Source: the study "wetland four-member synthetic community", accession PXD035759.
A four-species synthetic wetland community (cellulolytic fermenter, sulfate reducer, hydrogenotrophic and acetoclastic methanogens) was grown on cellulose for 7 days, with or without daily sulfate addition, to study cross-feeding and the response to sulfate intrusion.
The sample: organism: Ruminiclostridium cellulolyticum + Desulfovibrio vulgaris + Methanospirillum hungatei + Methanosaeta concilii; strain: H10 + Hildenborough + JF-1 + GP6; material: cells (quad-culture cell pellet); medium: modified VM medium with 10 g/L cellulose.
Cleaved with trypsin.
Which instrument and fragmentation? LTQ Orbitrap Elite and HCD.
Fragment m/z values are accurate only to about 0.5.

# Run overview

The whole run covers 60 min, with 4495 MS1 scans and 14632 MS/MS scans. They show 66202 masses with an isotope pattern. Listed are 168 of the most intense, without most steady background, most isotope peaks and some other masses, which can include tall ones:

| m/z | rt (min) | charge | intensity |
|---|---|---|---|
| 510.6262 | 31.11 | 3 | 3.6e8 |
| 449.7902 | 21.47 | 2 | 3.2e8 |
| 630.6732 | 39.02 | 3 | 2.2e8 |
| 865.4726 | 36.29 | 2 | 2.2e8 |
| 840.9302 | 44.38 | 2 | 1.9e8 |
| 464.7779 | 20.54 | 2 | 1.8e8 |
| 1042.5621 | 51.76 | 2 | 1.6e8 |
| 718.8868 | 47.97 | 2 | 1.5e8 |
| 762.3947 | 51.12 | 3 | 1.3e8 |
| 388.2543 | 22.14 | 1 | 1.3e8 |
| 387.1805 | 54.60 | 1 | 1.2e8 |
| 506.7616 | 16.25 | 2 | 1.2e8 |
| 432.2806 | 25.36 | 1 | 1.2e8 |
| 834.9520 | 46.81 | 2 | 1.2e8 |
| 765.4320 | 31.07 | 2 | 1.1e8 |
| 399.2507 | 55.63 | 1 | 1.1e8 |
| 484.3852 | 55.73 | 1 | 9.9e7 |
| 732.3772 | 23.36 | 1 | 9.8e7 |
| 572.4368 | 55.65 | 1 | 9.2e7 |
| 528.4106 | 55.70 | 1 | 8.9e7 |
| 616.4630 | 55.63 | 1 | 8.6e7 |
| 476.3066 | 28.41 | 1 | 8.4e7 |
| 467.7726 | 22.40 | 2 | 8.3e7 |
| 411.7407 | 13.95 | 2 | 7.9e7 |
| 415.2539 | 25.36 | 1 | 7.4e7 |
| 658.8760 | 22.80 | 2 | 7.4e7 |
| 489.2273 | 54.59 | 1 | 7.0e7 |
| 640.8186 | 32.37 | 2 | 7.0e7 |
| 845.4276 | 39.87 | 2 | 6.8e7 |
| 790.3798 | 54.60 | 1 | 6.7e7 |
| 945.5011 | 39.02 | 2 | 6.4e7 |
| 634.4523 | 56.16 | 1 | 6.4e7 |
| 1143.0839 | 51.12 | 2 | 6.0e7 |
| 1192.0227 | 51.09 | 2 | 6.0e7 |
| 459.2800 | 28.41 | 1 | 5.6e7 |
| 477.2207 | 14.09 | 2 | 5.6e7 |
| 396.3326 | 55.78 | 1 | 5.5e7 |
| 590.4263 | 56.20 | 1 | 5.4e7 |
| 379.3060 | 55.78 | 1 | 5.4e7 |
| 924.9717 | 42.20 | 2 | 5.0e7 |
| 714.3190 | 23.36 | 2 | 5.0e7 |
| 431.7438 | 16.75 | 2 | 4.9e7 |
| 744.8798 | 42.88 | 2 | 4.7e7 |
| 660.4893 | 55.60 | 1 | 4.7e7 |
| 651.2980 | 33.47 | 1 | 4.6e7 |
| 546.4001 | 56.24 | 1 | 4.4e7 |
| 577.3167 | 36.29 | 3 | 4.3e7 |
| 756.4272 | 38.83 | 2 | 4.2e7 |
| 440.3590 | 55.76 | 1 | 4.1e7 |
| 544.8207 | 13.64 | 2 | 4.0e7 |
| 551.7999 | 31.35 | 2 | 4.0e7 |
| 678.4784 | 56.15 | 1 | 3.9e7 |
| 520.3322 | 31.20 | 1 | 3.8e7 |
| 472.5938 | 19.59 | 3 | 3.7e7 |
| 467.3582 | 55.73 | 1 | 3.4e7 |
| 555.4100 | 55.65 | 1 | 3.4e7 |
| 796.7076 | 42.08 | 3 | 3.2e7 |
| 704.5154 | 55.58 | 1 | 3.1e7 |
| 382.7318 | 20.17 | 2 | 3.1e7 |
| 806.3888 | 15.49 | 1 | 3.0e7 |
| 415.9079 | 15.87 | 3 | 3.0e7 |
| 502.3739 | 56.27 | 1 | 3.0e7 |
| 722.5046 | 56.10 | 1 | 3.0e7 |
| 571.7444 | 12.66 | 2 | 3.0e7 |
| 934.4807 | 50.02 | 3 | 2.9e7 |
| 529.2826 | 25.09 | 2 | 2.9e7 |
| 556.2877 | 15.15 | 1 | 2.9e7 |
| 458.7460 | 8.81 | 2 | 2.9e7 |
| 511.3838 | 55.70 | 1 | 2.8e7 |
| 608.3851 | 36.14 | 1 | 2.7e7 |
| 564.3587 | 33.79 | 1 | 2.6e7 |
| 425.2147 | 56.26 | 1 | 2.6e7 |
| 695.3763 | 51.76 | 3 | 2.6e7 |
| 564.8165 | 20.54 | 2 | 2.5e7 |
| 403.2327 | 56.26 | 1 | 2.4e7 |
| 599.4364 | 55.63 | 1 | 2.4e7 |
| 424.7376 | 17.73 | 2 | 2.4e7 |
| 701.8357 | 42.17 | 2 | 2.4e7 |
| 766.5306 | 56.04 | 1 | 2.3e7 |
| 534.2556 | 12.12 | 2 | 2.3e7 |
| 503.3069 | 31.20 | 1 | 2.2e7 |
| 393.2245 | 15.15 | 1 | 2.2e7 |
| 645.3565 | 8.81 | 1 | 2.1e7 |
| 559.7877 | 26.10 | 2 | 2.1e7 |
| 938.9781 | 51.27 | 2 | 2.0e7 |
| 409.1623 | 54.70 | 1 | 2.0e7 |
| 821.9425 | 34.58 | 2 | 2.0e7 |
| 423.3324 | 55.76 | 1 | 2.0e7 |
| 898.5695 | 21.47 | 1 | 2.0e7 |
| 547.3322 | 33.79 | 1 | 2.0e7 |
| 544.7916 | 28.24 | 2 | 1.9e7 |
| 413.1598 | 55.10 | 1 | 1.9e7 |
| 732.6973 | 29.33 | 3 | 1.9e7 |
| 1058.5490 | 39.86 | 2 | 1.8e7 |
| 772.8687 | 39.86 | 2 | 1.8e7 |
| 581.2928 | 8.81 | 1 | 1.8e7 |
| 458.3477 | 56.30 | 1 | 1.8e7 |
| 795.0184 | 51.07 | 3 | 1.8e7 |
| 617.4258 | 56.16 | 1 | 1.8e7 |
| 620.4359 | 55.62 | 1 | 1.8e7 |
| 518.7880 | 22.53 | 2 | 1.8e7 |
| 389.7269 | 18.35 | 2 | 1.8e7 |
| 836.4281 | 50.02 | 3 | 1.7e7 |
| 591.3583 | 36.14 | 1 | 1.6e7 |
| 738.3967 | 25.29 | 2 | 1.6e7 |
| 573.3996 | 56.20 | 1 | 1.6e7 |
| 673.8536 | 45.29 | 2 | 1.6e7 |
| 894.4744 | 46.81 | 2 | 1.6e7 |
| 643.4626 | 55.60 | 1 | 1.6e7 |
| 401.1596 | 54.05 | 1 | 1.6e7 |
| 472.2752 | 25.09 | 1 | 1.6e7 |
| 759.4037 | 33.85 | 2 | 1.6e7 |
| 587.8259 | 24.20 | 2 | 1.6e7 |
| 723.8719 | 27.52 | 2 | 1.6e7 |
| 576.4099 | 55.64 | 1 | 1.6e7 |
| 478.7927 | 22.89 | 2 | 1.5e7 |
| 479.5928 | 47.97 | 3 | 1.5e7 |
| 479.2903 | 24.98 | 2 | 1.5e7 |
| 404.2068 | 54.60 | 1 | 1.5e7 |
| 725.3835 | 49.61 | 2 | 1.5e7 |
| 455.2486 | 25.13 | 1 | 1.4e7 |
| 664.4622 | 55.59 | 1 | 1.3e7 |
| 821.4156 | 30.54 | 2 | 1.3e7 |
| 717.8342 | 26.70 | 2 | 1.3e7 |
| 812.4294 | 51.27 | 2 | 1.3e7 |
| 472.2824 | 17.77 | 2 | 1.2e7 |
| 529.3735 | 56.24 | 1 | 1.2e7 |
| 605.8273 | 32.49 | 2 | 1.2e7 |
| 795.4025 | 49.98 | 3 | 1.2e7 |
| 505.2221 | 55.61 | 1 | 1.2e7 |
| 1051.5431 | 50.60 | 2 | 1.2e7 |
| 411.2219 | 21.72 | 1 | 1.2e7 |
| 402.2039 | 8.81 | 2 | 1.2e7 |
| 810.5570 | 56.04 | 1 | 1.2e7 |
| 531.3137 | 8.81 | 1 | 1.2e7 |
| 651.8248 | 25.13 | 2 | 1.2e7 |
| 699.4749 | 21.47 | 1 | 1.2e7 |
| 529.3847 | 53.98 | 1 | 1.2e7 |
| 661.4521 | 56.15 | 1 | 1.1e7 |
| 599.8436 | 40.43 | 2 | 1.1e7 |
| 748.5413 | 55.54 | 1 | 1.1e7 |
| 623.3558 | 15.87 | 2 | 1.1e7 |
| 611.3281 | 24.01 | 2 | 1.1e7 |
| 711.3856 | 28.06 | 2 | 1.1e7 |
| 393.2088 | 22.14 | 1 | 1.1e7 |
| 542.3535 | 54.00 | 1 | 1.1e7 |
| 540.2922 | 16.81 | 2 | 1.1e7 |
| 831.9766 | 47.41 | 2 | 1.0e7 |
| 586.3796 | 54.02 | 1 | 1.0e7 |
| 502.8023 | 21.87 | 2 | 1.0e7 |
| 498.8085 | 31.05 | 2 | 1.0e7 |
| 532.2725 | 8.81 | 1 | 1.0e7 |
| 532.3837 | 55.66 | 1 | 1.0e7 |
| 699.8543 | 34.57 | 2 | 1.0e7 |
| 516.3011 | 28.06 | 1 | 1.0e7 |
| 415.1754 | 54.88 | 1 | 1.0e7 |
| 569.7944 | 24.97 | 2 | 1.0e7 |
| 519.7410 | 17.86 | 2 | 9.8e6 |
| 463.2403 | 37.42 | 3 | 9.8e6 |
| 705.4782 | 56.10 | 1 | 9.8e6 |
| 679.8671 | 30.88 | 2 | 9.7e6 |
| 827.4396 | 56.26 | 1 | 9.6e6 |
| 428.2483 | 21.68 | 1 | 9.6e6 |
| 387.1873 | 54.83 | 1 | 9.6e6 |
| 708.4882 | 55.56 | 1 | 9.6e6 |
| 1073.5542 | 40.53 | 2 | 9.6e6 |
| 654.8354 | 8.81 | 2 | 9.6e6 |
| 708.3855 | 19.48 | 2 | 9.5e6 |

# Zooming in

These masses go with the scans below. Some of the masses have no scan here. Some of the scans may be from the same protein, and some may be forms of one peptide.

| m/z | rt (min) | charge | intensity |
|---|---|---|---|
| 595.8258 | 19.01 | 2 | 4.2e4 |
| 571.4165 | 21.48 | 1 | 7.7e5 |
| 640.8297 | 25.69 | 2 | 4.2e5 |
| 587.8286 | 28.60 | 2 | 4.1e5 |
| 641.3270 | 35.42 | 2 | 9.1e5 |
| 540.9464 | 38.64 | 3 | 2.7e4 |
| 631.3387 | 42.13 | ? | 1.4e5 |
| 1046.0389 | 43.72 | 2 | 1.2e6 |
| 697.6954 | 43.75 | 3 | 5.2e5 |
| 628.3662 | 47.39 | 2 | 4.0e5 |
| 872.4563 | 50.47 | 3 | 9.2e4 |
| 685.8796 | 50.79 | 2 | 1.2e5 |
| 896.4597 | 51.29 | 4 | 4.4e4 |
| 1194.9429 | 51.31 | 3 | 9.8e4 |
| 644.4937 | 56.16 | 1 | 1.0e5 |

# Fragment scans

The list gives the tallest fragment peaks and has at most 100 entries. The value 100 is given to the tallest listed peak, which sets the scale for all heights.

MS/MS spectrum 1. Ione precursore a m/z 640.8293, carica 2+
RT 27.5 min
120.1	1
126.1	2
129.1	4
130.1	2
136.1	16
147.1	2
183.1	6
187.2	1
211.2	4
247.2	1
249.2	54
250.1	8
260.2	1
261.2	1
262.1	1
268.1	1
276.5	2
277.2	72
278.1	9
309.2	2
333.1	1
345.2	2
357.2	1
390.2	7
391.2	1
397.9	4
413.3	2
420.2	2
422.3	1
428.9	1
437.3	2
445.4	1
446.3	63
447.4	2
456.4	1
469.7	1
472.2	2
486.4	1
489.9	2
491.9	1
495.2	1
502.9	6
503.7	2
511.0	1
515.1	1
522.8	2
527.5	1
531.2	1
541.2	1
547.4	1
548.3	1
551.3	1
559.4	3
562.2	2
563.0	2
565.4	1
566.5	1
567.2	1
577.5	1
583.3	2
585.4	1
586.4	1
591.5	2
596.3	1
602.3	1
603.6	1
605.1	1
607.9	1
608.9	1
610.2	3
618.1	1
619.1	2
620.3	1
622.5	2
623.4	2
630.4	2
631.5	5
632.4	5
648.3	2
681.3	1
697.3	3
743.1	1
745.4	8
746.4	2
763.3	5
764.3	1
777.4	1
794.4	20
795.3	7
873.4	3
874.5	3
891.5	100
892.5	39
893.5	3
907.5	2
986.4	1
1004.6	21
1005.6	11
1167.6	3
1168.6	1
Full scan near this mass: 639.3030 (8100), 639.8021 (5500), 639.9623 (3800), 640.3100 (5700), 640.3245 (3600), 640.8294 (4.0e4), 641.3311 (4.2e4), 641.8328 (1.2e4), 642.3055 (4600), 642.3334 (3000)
Likeliest peptide: IYLPPNYSADK (prob. 99%)
Annotation: 147.1 [y1+], 583.3 [y5+], 697.3 [y6+], 794.4 [y7+], 397.9 [y7++], 891.5 [y8+], 446.3 [y8++], 1004.6 [y9+], 502.9 [y9++], 1167.6 [y10+], 277.2 [b2+], 390.2 [b3+], 129.1 [y1-H2O+], 873.4 [y8-H2O+], 249.2 [a2+], 136.1 [imm. Y], 391.2 [b3+ isotope], 795.3 [y7+ isotope], 892.5 [y8+ isotope], 1005.6 [y9+ isotope], 1168.6 [y10+ isotope]

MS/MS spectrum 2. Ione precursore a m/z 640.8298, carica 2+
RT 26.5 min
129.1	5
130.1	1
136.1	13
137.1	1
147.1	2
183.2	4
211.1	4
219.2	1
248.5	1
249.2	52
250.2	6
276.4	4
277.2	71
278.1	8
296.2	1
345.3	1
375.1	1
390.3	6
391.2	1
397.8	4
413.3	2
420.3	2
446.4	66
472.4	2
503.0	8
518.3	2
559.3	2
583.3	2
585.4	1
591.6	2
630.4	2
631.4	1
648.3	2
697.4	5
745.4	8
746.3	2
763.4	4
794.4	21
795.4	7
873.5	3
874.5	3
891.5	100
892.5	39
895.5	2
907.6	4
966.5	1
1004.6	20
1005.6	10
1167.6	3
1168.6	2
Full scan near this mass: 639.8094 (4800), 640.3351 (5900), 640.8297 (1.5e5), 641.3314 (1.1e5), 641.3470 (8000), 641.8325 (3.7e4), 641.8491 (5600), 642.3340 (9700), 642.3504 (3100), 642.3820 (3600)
Same precursor as scan 1. Recurring here: that scan's y6+, y7+, y7++, y8+, y8++, y9+, y9++ and y10+.
Likeliest peptide: IYLPPNYSADK (prob. 99%)
Annotation: 147.1 [y1+], 420.3 [y4+], 583.3 [y5+], 697.4 [y6+], 794.4 [y7+], 397.8 [y7++], 891.5 [y8+], 446.4 [y8++], 1004.6 [y9+], 503.0 [y9++], 1167.6 [y10+], 277.2 [b2+], 390.3 [b3+], 129.1 [y1-H2O+], 873.5 [y8-H2O+], 249.2 [a2+], 136.1 [imm. Y], 391.2 [b3+ isotope], 795.4 [y7+ isotope], 892.5 [y8+ isotope], 1005.6 [y9+ isotope], 1168.6 [y10+ isotope]

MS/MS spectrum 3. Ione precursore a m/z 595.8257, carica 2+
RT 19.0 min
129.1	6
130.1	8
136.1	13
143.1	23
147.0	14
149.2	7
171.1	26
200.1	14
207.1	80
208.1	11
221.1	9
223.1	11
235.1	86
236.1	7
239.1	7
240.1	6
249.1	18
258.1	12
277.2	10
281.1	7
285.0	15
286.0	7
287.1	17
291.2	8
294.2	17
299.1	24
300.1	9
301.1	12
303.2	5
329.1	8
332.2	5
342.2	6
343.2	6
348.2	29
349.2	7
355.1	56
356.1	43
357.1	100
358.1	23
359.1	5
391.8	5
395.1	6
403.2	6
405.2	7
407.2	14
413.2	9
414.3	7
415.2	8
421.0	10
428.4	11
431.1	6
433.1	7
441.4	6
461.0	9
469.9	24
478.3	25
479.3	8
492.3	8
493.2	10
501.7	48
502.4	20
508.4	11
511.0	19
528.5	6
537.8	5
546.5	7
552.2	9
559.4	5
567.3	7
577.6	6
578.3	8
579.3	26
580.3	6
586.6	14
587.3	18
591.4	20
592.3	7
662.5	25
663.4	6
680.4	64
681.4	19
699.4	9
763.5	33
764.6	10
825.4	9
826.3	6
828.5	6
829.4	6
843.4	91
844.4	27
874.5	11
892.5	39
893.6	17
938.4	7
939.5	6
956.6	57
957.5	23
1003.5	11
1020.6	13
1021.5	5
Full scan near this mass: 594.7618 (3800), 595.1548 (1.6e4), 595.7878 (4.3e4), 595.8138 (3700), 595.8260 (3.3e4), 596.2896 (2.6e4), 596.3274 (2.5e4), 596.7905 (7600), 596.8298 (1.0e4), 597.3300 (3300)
Likeliest peptide: VAQETALAIM[Oxidation]K (prob. 99%)
Annotation: 147.0 [y1+], 294.2 [y2+], 407.2 [y3+], 478.3 [y4+], 591.4 [y5+], 662.5 [y6+], 763.5 [y7+], 892.5 [y8+], 1020.6 [y9+], 511.0 [y9++], 546.5 [y10++], 171.1 [b2+], 299.1 [b3+], 129.1 [y1-H2O+], 130.1 [y1-NH3+], 277.2 [y2-NH3+], 874.5 [y8-H2O+], 1003.5 [y9-NH3+], 143.1 [a2+], 479.3 [y4+ isotope], 592.3 [y5+ isotope], 663.4 [y6+ isotope], 764.6 [y7+ isotope], 893.6 [y8+ isotope], 1021.5 [y9+ isotope]

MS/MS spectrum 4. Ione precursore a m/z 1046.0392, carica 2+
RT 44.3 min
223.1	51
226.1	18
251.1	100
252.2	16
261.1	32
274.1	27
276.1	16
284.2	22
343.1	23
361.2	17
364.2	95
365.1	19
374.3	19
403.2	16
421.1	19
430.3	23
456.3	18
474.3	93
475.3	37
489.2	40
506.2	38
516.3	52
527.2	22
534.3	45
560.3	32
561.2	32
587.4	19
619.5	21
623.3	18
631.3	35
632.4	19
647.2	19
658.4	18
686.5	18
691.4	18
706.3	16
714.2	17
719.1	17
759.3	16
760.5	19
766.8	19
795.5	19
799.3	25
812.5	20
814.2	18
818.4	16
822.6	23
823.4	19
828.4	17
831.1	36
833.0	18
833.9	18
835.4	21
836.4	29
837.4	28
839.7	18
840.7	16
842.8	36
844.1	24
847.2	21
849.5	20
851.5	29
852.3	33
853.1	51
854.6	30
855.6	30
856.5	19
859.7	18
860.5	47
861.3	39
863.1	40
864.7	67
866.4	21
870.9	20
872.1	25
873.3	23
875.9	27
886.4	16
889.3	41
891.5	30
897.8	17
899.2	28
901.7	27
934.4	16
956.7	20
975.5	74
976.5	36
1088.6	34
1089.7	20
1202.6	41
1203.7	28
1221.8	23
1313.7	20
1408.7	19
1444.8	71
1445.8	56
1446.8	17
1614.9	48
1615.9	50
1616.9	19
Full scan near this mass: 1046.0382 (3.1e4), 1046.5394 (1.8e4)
Likeliest peptide: SYILGINQNIDTQAADLNK (prob. 99%)
Annotation: 261.1 [y2+], 374.3 [y3+], 489.2 [y4+], 560.3 [y5+], 631.3 [y6+], 759.3 [y7+], 860.5 [y8+], 975.5 [y9+], 1088.6 [y10+], 1202.6 [y11+], 1444.8 [y13+], 1614.9 [y15+], 864.7 [y16++], 251.1 [b2+], 364.2 [b3+], 534.3 [b5+], 516.3 [b5-H2O+], 223.1 [a2+], 619.5 [a6+], 365.1 [b3+ isotope], 632.4 [y6+ isotope], 976.5 [y9+ isotope], 1089.7 [y10+ isotope], 1203.7 [y11+ isotope], 1445.8 [y13+ isotope], 1615.9 [y15+ isotope]

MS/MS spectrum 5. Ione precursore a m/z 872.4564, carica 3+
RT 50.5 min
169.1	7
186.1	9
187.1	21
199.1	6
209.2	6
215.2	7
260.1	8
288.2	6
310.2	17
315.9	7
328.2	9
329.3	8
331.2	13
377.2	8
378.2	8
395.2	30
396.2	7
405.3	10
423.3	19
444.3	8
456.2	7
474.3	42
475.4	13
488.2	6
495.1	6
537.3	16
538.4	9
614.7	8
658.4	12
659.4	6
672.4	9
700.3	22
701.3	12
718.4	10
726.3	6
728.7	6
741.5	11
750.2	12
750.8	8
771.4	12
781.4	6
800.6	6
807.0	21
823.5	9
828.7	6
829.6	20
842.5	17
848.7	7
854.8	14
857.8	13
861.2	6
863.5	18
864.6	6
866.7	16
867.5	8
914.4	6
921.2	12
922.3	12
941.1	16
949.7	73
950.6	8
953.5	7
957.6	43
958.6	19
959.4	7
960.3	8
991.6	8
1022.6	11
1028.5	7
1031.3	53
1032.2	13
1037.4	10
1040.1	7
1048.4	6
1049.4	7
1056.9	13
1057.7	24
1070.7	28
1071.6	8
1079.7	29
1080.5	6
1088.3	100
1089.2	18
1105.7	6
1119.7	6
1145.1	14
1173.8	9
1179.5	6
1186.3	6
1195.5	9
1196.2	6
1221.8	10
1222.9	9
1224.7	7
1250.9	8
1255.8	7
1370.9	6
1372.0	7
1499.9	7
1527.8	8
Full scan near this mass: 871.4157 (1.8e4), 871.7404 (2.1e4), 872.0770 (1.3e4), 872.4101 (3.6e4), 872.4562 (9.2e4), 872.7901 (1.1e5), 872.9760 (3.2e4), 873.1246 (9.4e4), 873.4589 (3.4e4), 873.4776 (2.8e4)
Likeliest peptide: EPTINYGDINKDGQIDALDVIALK (prob. 99%)
Annotation: 260.1 [y2+], 331.2 [y3+], 444.3 [y4+], 658.4 [y6+], 771.4 [y7+], 842.5 [y8+], 957.6 [y9+], 1070.7 [y10+], 1255.8 [y12+], 1370.9 [y13+], 750.2 [y14++], 807.0 [y15++], 863.5 [y16++], 921.2 [y17++], 949.7 [y18++], 1031.3 [y19++], 1088.3 [y20++], 1195.5 [y22++], 328.2 [b3+], 718.4 [b6+], 1037.4 [b19++], 1186.3 [y22-H2O++], 209.2 [b2-H2O+], 310.2 [b3-H2O+], 423.3 [b4-H2O+], 537.3 [b5-H2O+], 1527.8 [b14-H2O+], 199.1 [a2+], 700.3 [b6-H2O+ or b13-H2O++], 866.7 [prec-H2O+++], 659.4 [y6+ isotope], 958.6 [y9+ isotope], 1071.6 [y10+ isotope]

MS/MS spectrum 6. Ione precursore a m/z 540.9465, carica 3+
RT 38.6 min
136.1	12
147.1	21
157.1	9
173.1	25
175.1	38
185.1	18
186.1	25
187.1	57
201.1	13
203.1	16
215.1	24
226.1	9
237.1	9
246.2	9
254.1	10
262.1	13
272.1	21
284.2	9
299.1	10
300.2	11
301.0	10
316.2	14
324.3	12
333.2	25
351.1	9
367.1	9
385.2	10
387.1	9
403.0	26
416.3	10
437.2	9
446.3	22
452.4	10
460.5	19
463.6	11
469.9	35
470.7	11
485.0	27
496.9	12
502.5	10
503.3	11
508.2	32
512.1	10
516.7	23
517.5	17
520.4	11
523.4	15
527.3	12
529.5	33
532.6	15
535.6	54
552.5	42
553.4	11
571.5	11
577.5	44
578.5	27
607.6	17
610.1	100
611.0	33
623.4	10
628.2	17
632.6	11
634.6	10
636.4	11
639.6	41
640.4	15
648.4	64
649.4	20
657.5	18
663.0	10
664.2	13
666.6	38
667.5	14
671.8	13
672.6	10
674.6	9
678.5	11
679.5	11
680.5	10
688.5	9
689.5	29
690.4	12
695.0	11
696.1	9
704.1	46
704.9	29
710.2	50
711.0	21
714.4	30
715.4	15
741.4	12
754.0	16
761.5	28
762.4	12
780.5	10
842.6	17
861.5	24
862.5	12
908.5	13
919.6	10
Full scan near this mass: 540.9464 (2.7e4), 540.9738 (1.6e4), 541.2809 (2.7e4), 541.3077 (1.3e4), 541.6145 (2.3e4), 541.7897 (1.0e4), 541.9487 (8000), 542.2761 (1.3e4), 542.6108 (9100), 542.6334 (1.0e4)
Likeliest peptide: DSSIDALDM[Oxidation]QILKR (prob. 99%)
Annotation: 175.1 [y1+], 416.3 [y3+], 529.5 [y4+], 657.5 [y5+], 919.6 [y7+], 460.5 [y7++], 552.5 [y9++], 610.1 [y10++], 666.6 [y11++], 710.2 [y12++], 203.1 [b2+], 403.0 [b4+]

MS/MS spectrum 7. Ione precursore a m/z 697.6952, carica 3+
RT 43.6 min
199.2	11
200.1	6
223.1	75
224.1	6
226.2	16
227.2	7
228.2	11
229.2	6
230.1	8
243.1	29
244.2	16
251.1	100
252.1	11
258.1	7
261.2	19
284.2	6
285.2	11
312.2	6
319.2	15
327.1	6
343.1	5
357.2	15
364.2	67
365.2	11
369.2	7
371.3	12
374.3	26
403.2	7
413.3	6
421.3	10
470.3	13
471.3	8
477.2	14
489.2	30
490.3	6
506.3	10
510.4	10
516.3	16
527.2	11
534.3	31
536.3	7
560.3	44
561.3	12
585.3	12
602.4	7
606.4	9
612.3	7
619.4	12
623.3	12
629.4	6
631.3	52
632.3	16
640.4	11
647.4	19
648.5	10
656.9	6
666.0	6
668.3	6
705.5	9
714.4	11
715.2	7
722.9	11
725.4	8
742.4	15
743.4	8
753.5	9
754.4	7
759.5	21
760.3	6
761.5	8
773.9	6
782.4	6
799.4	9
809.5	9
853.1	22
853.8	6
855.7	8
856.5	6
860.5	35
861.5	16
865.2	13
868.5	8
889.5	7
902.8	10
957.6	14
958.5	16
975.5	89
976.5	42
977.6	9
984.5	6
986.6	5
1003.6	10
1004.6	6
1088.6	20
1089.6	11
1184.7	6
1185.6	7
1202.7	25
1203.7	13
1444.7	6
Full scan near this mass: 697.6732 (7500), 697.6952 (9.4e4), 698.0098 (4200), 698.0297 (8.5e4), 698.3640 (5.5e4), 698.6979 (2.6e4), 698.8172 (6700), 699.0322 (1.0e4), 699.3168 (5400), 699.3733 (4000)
Same neutral mass as scan 4, in a different charge state. Shared peaks include that scan's y5+, y6+, y7+, y8+, y9+, y10+, y11+ and y13+.
Likeliest peptide: SYILGINQNIDTQAADLNK (prob. 99%)
Annotation: 261.2 [y2+], 374.3 [y3+], 489.2 [y4+], 560.3 [y5+], 631.3 [y6+], 759.5 [y7+], 860.5 [y8+], 975.5 [y9+], 1088.6 [y10+], 1202.7 [y11+], 666.0 [y12++], 1444.7 [y13+], 722.9 [y13++], 251.1 [b2+], 364.2 [b3+], 477.2 [b4+], 534.3 [b5+], 647.4 [b6+], 761.5 [b7+], 889.5 [b8+], 1003.6 [b9+], 243.1 [y2-H2O+], 742.4 [y7-NH3+], 958.5 [y9-NH3+], 1184.7 [y11-H2O+], 1185.6 [y11-NH3+], 656.9 [y12-H2O++], 516.3 [b5-H2O+], 629.4 [b6-H2O+], 986.6 [b9-NH3+], 223.1 [a2+], 506.3 [a5+], 365.2 [b3+ isotope], 490.3 [y4+ isotope], 561.3 [y5+ isotope], 632.3 [y6+ isotope], 648.5 [b6+ isotope], 760.3 [y7+ isotope], 976.5 [y9+ isotope], 1004.6 [b9+ isotope], 1089.6 [y10+ isotope], 1203.7 [y11+ isotope]

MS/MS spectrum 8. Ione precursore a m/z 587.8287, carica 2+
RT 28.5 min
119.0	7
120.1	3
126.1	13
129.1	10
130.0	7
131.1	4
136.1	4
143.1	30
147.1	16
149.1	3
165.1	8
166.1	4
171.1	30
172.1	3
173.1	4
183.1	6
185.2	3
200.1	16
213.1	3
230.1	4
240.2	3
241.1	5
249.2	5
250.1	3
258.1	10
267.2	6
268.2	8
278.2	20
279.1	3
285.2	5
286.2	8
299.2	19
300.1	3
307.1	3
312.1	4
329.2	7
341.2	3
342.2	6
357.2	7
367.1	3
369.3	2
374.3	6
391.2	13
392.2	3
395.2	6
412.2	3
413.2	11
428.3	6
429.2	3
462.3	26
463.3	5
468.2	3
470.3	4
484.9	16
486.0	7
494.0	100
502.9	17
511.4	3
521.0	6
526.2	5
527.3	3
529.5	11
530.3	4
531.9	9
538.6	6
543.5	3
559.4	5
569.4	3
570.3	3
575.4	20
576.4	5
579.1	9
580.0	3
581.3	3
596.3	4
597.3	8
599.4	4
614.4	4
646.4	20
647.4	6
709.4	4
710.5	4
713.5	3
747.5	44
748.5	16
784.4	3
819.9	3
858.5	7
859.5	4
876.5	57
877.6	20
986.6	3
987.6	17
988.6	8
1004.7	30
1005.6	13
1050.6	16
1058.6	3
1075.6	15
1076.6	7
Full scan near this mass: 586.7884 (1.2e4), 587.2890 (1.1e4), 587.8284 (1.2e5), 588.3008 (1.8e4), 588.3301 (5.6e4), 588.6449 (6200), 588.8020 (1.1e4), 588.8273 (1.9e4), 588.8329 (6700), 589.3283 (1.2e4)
Against scan 3, the neutral mass is about 15.99 Da lighter. Recurring here: that scan's b2+, b3+ and y1+. Shifted by that mass: that scan's y2+ to 278.2, y3+ to 391.2, y4+ to 462.3, y5+ to 575.4, y6+ to 646.4.
Likeliest peptide: VAQETALAIMK (prob. 99%)
Annotation: 147.1 [y1+], 278.2 [y2+], 391.2 [y3+], 462.3 [y4+], 575.4 [y5+], 646.4 [y6+], 747.5 [y7+], 876.5 [y8+], 1004.7 [y9+], 502.9 [y9++], 1075.6 [y10+], 171.1 [b2+], 299.2 [b3+], 428.3 [b4+], 713.5 [b7+], 784.4 [b8+], 129.1 [y1-H2O+], 858.5 [y8-H2O+], 986.6 [y9-H2O+], 987.6 [y9-NH3+], 494.0 [y9-H2O++], 1058.6 [y10-NH3+], 511.4 [b5-H2O+], 143.1 [a2+], 579.1 [prec-H2O++], 392.2 [y3+ isotope], 463.3 [y4+ isotope], 576.4 [y5+ isotope], 647.4 [y6+ isotope], 748.5 [y7+ isotope], 877.6 [y8+ isotope], 988.6 [y9-NH3+ isotope], 1005.6 [y9+ isotope], 1076.6 [y10+ isotope]

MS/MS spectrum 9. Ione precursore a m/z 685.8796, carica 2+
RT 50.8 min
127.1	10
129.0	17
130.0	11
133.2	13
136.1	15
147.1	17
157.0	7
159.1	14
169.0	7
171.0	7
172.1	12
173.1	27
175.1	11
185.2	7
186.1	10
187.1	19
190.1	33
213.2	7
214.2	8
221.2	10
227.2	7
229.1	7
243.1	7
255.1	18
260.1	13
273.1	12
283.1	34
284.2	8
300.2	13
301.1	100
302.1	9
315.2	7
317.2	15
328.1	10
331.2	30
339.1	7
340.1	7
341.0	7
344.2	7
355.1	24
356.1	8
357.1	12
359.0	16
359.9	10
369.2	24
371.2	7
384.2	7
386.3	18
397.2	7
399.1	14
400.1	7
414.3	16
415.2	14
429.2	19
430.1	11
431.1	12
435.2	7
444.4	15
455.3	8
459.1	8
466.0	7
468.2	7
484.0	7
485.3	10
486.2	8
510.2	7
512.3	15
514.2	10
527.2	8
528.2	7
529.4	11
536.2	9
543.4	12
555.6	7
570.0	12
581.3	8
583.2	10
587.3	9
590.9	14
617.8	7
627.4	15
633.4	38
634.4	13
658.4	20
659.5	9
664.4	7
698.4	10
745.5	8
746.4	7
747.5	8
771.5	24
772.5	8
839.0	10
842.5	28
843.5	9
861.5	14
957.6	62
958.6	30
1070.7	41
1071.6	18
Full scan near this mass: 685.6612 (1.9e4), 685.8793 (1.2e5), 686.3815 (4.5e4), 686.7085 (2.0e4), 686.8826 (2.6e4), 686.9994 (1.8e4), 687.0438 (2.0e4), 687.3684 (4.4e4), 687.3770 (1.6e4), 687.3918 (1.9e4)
Against scan 5, the neutral mass is about 1244.60 Da lighter. Recurring here: scan 5's y2+, y3+, y4+, y6+, y7+, y8+, y9+ and y10+.
Likeliest peptide: DGQIDALDVIALK (prob. 99%)
Annotation: 147.1 [y1+], 260.1 [y2+], 331.2 [y3+], 444.4 [y4+], 543.4 [y5+], 658.4 [y6+], 771.5 [y7+], 842.5 [y8+], 957.6 [y9+], 1070.7 [y10+], 173.1 [b2+], 301.1 [b3+], 414.3 [b4+], 243.1 [y2-NH3+], 283.1 [b3-H2O+], 397.2 [b4-NH3+], 512.3 [b5-NH3+], 583.2 [b6-NH3+], 273.1 [a3+], 386.3 [y7++ or a4+], 659.5 [y6+ isotope], 772.5 [y7+ isotope], 843.5 [y8+ isotope], 958.6 [y9+ isotope], 1071.6 [y10+ isotope]

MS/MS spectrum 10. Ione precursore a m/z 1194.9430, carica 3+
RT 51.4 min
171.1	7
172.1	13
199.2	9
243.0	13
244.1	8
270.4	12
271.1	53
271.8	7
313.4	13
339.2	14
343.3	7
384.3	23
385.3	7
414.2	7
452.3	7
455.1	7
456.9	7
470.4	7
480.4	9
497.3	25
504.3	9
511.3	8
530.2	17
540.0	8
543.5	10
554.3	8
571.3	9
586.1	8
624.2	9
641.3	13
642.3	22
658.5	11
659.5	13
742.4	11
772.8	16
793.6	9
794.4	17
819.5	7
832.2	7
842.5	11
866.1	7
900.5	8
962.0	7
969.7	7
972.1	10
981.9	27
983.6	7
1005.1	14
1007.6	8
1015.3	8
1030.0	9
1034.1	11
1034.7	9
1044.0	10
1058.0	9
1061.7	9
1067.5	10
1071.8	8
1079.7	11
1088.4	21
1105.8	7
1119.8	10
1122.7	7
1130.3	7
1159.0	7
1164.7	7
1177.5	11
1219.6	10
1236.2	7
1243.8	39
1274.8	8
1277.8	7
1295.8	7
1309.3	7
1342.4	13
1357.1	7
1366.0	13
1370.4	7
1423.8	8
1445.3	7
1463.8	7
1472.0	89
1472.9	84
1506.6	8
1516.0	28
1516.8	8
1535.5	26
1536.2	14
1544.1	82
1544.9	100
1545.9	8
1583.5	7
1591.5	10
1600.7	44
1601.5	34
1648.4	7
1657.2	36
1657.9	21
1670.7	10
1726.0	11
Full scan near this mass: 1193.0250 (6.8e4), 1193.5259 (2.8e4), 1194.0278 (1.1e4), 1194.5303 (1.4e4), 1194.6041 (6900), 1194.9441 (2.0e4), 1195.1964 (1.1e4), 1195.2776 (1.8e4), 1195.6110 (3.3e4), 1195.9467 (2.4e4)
Against scan 5, the neutral mass is about 967.46 Da heavier. Shared peaks include scan 5's y6+, y8+ and y20++. Moved by the same mass: that scan's b3+ to 1295.8 (b13+ here).
Likeliest peptide: NGVLLGSPDDEPTINYGDINKDGQIDALDVIALK (prob. 90%)
Annotation: 543.5 [y5+], 658.5 [y6+], 842.5 [y8+], 1726.0 [y16+], 1088.4 [y20++], 1243.8 [y23++], 1366.0 [y25++], 1472.0 [y27++], 981.9 [y27+++], 1544.1 [y29++], 1600.7 [y30++], 1067.5 [y30+++], 1657.2 [y31++], 172.1 [b2+], 271.1 [b3+], 384.3 [b4+], 497.3 [b5+], 554.3 [b6+], 641.3 [b7+], 1295.8 [b13+], 1164.7 [b22++], 1591.5 [y30-H2O++], 1177.5 [b12-NH3+], 1034.1 [b20-H2O++], 243.0 [a3+ or y2-NH3+], 385.3 [b4+ isotope]

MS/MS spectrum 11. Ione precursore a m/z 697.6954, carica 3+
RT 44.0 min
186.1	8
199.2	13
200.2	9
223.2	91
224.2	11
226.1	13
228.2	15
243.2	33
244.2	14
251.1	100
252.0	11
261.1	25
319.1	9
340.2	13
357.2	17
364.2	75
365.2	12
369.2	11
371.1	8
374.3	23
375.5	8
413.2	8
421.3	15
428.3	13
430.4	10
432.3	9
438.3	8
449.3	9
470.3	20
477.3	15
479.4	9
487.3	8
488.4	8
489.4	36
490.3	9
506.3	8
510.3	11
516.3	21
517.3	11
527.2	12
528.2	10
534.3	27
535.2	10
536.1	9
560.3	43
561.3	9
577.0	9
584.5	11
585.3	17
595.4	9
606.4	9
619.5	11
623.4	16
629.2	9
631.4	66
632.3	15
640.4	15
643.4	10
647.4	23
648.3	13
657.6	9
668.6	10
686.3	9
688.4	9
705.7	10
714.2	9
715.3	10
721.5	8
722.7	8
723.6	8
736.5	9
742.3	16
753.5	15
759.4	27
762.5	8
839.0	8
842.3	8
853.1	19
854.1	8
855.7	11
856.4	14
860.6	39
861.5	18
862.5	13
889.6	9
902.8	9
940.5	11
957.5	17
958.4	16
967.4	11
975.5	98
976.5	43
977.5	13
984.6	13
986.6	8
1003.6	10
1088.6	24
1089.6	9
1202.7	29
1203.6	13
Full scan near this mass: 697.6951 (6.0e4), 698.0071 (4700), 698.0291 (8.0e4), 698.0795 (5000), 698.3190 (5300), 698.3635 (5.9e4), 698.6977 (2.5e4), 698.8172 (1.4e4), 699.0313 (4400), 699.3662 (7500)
Same neutral mass as scan 4, at another charge and at about the same time. Shared peaks include scan 4's y4+, y5+, y6+, y7+, y8+, y9+, y10+ and y11+.
Likeliest peptide: SYILGINQNIDTQAADLNK (prob. 99%)
Annotation: 261.1 [y2+], 374.3 [y3+], 489.4 [y4+], 560.3 [y5+], 631.4 [y6+], 759.4 [y7+], 860.6 [y8+], 975.5 [y9+], 1088.6 [y10+], 1202.7 [y11+], 251.1 [b2+], 364.2 [b3+], 477.3 [b4+], 534.3 [b5+], 647.4 [b6+], 889.6 [b8+], 1003.6 [b9+], 243.2 [y2-H2O+], 742.3 [y7-NH3+], 371.1 [y7-H2O++], 842.3 [y8-H2O+], 516.3 [b5-H2O+], 223.2 [a2+], 449.3 [a4+], 365.2 [b3+ isotope], 375.5 [y3+ isotope], 490.3 [y4+ isotope], 535.2 [b5+ isotope], 561.3 [y5+ isotope], 632.3 [y6+ isotope], 861.5 [y8+ isotope], 976.5 [y9+ isotope], 1089.6 [y10+ isotope], 1203.6 [y11+ isotope]

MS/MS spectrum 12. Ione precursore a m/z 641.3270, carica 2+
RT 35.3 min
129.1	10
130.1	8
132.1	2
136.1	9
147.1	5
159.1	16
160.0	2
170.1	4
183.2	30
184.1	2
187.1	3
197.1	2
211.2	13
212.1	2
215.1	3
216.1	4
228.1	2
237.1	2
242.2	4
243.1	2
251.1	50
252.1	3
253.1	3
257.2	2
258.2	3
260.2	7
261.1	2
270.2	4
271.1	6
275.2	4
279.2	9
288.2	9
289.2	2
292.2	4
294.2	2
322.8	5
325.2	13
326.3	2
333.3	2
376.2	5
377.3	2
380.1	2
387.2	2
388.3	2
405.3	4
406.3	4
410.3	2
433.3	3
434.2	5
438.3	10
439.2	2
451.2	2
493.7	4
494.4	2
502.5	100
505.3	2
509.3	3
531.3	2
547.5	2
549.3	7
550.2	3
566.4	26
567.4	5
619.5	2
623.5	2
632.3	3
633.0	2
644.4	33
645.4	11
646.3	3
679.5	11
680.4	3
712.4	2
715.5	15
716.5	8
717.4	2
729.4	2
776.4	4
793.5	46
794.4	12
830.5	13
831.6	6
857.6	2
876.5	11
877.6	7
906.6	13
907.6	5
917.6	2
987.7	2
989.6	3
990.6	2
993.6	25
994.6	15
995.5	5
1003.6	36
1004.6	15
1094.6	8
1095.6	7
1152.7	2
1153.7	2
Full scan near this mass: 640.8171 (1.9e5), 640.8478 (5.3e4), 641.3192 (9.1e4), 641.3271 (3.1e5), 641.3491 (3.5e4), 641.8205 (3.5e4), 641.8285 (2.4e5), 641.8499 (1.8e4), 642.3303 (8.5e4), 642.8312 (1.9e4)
Likeliest peptide: DYPINLGAYQK (prob. 99%)
Annotation: 147.1 [y1+], 275.2 [y2+], 438.3 [y3+], 509.3 [y4+], 566.4 [y5+], 679.5 [y6+], 793.5 [y7+], 906.6 [y8+], 1003.6 [y9+], 502.5 [y9++], 279.2 [b2+], 376.2 [b3+], 716.5 [b6+], 129.1 [y1-H2O+], 258.2 [y2-NH3+], 549.3 [y5-NH3+], 776.4 [y7-NH3+], 989.6 [b9-H2O+], 251.1 [a2+], 136.1 [imm. Y], 377.3 [b3+ isotope], 439.2 [y3+ isotope], 567.4 [y5+ isotope], 680.4 [y6+ isotope], 717.4 [b6+ isotope], 794.4 [y7+ isotope], 907.6 [y8+ isotope], 1004.6 [y9+ isotope]

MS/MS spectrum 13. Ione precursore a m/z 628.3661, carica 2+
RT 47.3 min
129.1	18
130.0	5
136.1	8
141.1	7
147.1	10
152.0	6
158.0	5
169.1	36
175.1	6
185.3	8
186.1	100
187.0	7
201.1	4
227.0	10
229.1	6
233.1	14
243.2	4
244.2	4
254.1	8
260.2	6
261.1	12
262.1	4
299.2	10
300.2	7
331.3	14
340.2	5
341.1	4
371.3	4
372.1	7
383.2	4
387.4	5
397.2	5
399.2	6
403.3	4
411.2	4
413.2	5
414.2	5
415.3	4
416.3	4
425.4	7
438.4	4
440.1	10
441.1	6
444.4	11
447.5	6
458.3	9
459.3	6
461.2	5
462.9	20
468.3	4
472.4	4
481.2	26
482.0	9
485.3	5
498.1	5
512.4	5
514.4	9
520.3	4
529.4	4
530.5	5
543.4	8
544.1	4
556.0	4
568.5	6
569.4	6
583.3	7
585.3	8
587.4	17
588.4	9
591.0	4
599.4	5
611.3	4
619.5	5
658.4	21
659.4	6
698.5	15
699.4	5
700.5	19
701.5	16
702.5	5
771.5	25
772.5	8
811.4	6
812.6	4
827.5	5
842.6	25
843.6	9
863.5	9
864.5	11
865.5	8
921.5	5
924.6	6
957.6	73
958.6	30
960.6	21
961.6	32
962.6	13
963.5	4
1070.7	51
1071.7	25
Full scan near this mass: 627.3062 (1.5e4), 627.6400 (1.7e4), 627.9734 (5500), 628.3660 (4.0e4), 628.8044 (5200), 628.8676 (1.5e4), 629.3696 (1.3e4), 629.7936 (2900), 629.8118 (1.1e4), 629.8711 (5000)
Relative to scan 9, the neutral mass is about 115.03 Da lighter. The peaks in common include scan 9's y3+, y4+, y5+, y6+, y7+, y8+, y9+ and y10+. Shifted by that mass: scan 9's b3+ to 186.1 (b2+ here), b4+ to 299.2 (b3+ here).
Likeliest peptide: GQIDALDVIALK (prob. 99%)
Annotation: 147.1 [y1+], 260.2 [y2+], 331.3 [y3+], 444.4 [y4+], 543.4 [y5+], 658.4 [y6+], 771.5 [y7+], 842.6 [y8+], 957.6 [y9+], 1070.7 [y10+], 186.1 [b2+], 299.2 [b3+], 485.3 [b5+], 129.1 [y1-H2O+], 169.1 [b2-NH3+], 397.2 [b4-NH3+], 468.3 [b5-NH3+], 659.4 [y6+ isotope], 772.5 [y7+ isotope], 843.6 [y8+ isotope], 958.6 [y9+ isotope], 1071.7 [y10+ isotope]

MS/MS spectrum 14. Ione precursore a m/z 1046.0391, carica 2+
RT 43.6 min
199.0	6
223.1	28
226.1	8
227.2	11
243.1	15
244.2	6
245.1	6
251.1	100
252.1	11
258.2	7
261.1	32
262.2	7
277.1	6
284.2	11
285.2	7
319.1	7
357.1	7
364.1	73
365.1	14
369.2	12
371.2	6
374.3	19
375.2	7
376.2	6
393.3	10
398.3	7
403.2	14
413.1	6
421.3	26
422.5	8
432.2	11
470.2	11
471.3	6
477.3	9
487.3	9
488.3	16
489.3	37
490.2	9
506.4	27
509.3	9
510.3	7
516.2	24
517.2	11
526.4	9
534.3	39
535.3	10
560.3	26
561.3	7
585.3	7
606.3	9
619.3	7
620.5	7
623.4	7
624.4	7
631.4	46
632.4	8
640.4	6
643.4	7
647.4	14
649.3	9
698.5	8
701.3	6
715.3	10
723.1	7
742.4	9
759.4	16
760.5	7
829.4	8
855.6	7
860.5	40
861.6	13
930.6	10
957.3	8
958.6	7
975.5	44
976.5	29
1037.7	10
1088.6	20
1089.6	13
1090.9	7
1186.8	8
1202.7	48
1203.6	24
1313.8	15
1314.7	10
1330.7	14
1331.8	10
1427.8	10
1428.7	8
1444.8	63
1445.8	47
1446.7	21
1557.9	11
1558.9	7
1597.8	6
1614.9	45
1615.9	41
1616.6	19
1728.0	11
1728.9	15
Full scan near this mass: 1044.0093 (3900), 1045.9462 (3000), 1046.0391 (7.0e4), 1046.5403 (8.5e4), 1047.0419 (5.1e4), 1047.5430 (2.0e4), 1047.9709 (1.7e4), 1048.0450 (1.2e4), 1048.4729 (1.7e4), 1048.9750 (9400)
The same neutral mass as scan 7, at another charge and at about the same time. The peaks in common include that scan's y6+, y7+, y8+, y9+, y10+, y11+, y13+ and y13++.
Likeliest peptide: SYILGINQNIDTQAADLNK (prob. 99%)
Annotation: 261.1 [y2+], 374.3 [y3+], 489.3 [y4+], 560.3 [y5+], 631.4 [y6+], 759.4 [y7+], 860.5 [y8+], 975.5 [y9+], 488.3 [y9++], 1088.6 [y10+], 1202.7 [y11+], 1330.7 [y12+], 1444.8 [y13+], 723.1 [y13++], 1557.9 [y14+], 1614.9 [y15+], 1728.0 [y16+], 251.1 [b2+], 364.1 [b3+], 477.3 [b4+], 534.3 [b5+], 647.4 [b6+], 243.1 [y2-H2O+], 742.4 [y7-NH3+], 1427.8 [y13-NH3+], 1597.8 [y15-NH3+], 855.6 [y16-H2O++], 516.2 [b5-H2O+], 223.1 [a2+], 506.4 [a5+], 619.3 [a6+], 365.1 [b3+ isotope], 375.2 [y3+ isotope], 490.2 [y4+ isotope], 517.2 [b5-H2O+ isotope], 535.3 [b5+ isotope], 561.3 [y5+ isotope], 632.4 [y6+ isotope], 760.5 [y7+ isotope], 861.6 [y8+ isotope], 976.5 [y9+ isotope], 1089.6 [y10+ isotope], 1203.6 [y11+ isotope], 1331.8 [y12+ isotope], 1428.7 [y13-NH3+ isotope], 1445.8 [y13+ isotope], 1558.9 [y14+ isotope], 1615.9 [y15+ isotope], 1728.9 [y16+ isotope]

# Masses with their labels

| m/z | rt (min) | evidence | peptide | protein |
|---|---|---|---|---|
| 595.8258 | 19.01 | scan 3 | VAQETALAIM[Oxidation]K | cellulase (B8I5D7) |
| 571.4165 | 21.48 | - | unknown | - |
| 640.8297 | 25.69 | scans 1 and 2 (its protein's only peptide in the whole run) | IYLPPNYSADK | cellulase (B8I0L3) (rests on one peptide) |
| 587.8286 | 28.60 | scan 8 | VAQETALAIMK | cellulase (B8I5D7) |
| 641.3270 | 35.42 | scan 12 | DYPINLGAYQK | cellulase (B8I5D7) |
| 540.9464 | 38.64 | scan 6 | DSSIDALDM[Oxidation]QILKR | cellulase (B8I5D7) |
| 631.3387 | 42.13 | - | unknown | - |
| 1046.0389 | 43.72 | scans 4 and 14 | SYILGINQNIDTQAADLNK | cellulase (B8I5D7) |
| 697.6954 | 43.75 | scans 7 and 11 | SYILGINQNIDTQAADLNK | cellulase (B8I5D7) |
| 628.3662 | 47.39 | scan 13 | GQIDALDVIALK | cellulase (B8I5D7) |
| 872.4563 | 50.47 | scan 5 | EPTINYGDINKDGQIDALDVIALK | cellulase (B8I5D7) |
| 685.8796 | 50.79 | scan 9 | DGQIDALDVIALK | cellulase (B8I5D7) |
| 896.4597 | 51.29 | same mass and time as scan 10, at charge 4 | NGVLLGSPDDEPTINYGDINKDGQIDALDVIALK | cellulase (B8I5D7) |
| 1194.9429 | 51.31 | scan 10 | NGVLLGSPDDEPTINYGDINKDGQIDALDVIALK | cellulase (B8I5D7) |
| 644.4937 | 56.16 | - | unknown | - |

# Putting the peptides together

- Scans 3, 4, 5, 6, 7, 8, 9, 10, 11, 12, 13 and 14: 8 peptides of cellulase (Ccel_2337, B8I5D7). These scans cover residues 231-241, 292-302 and 461-527 of its 539 residues.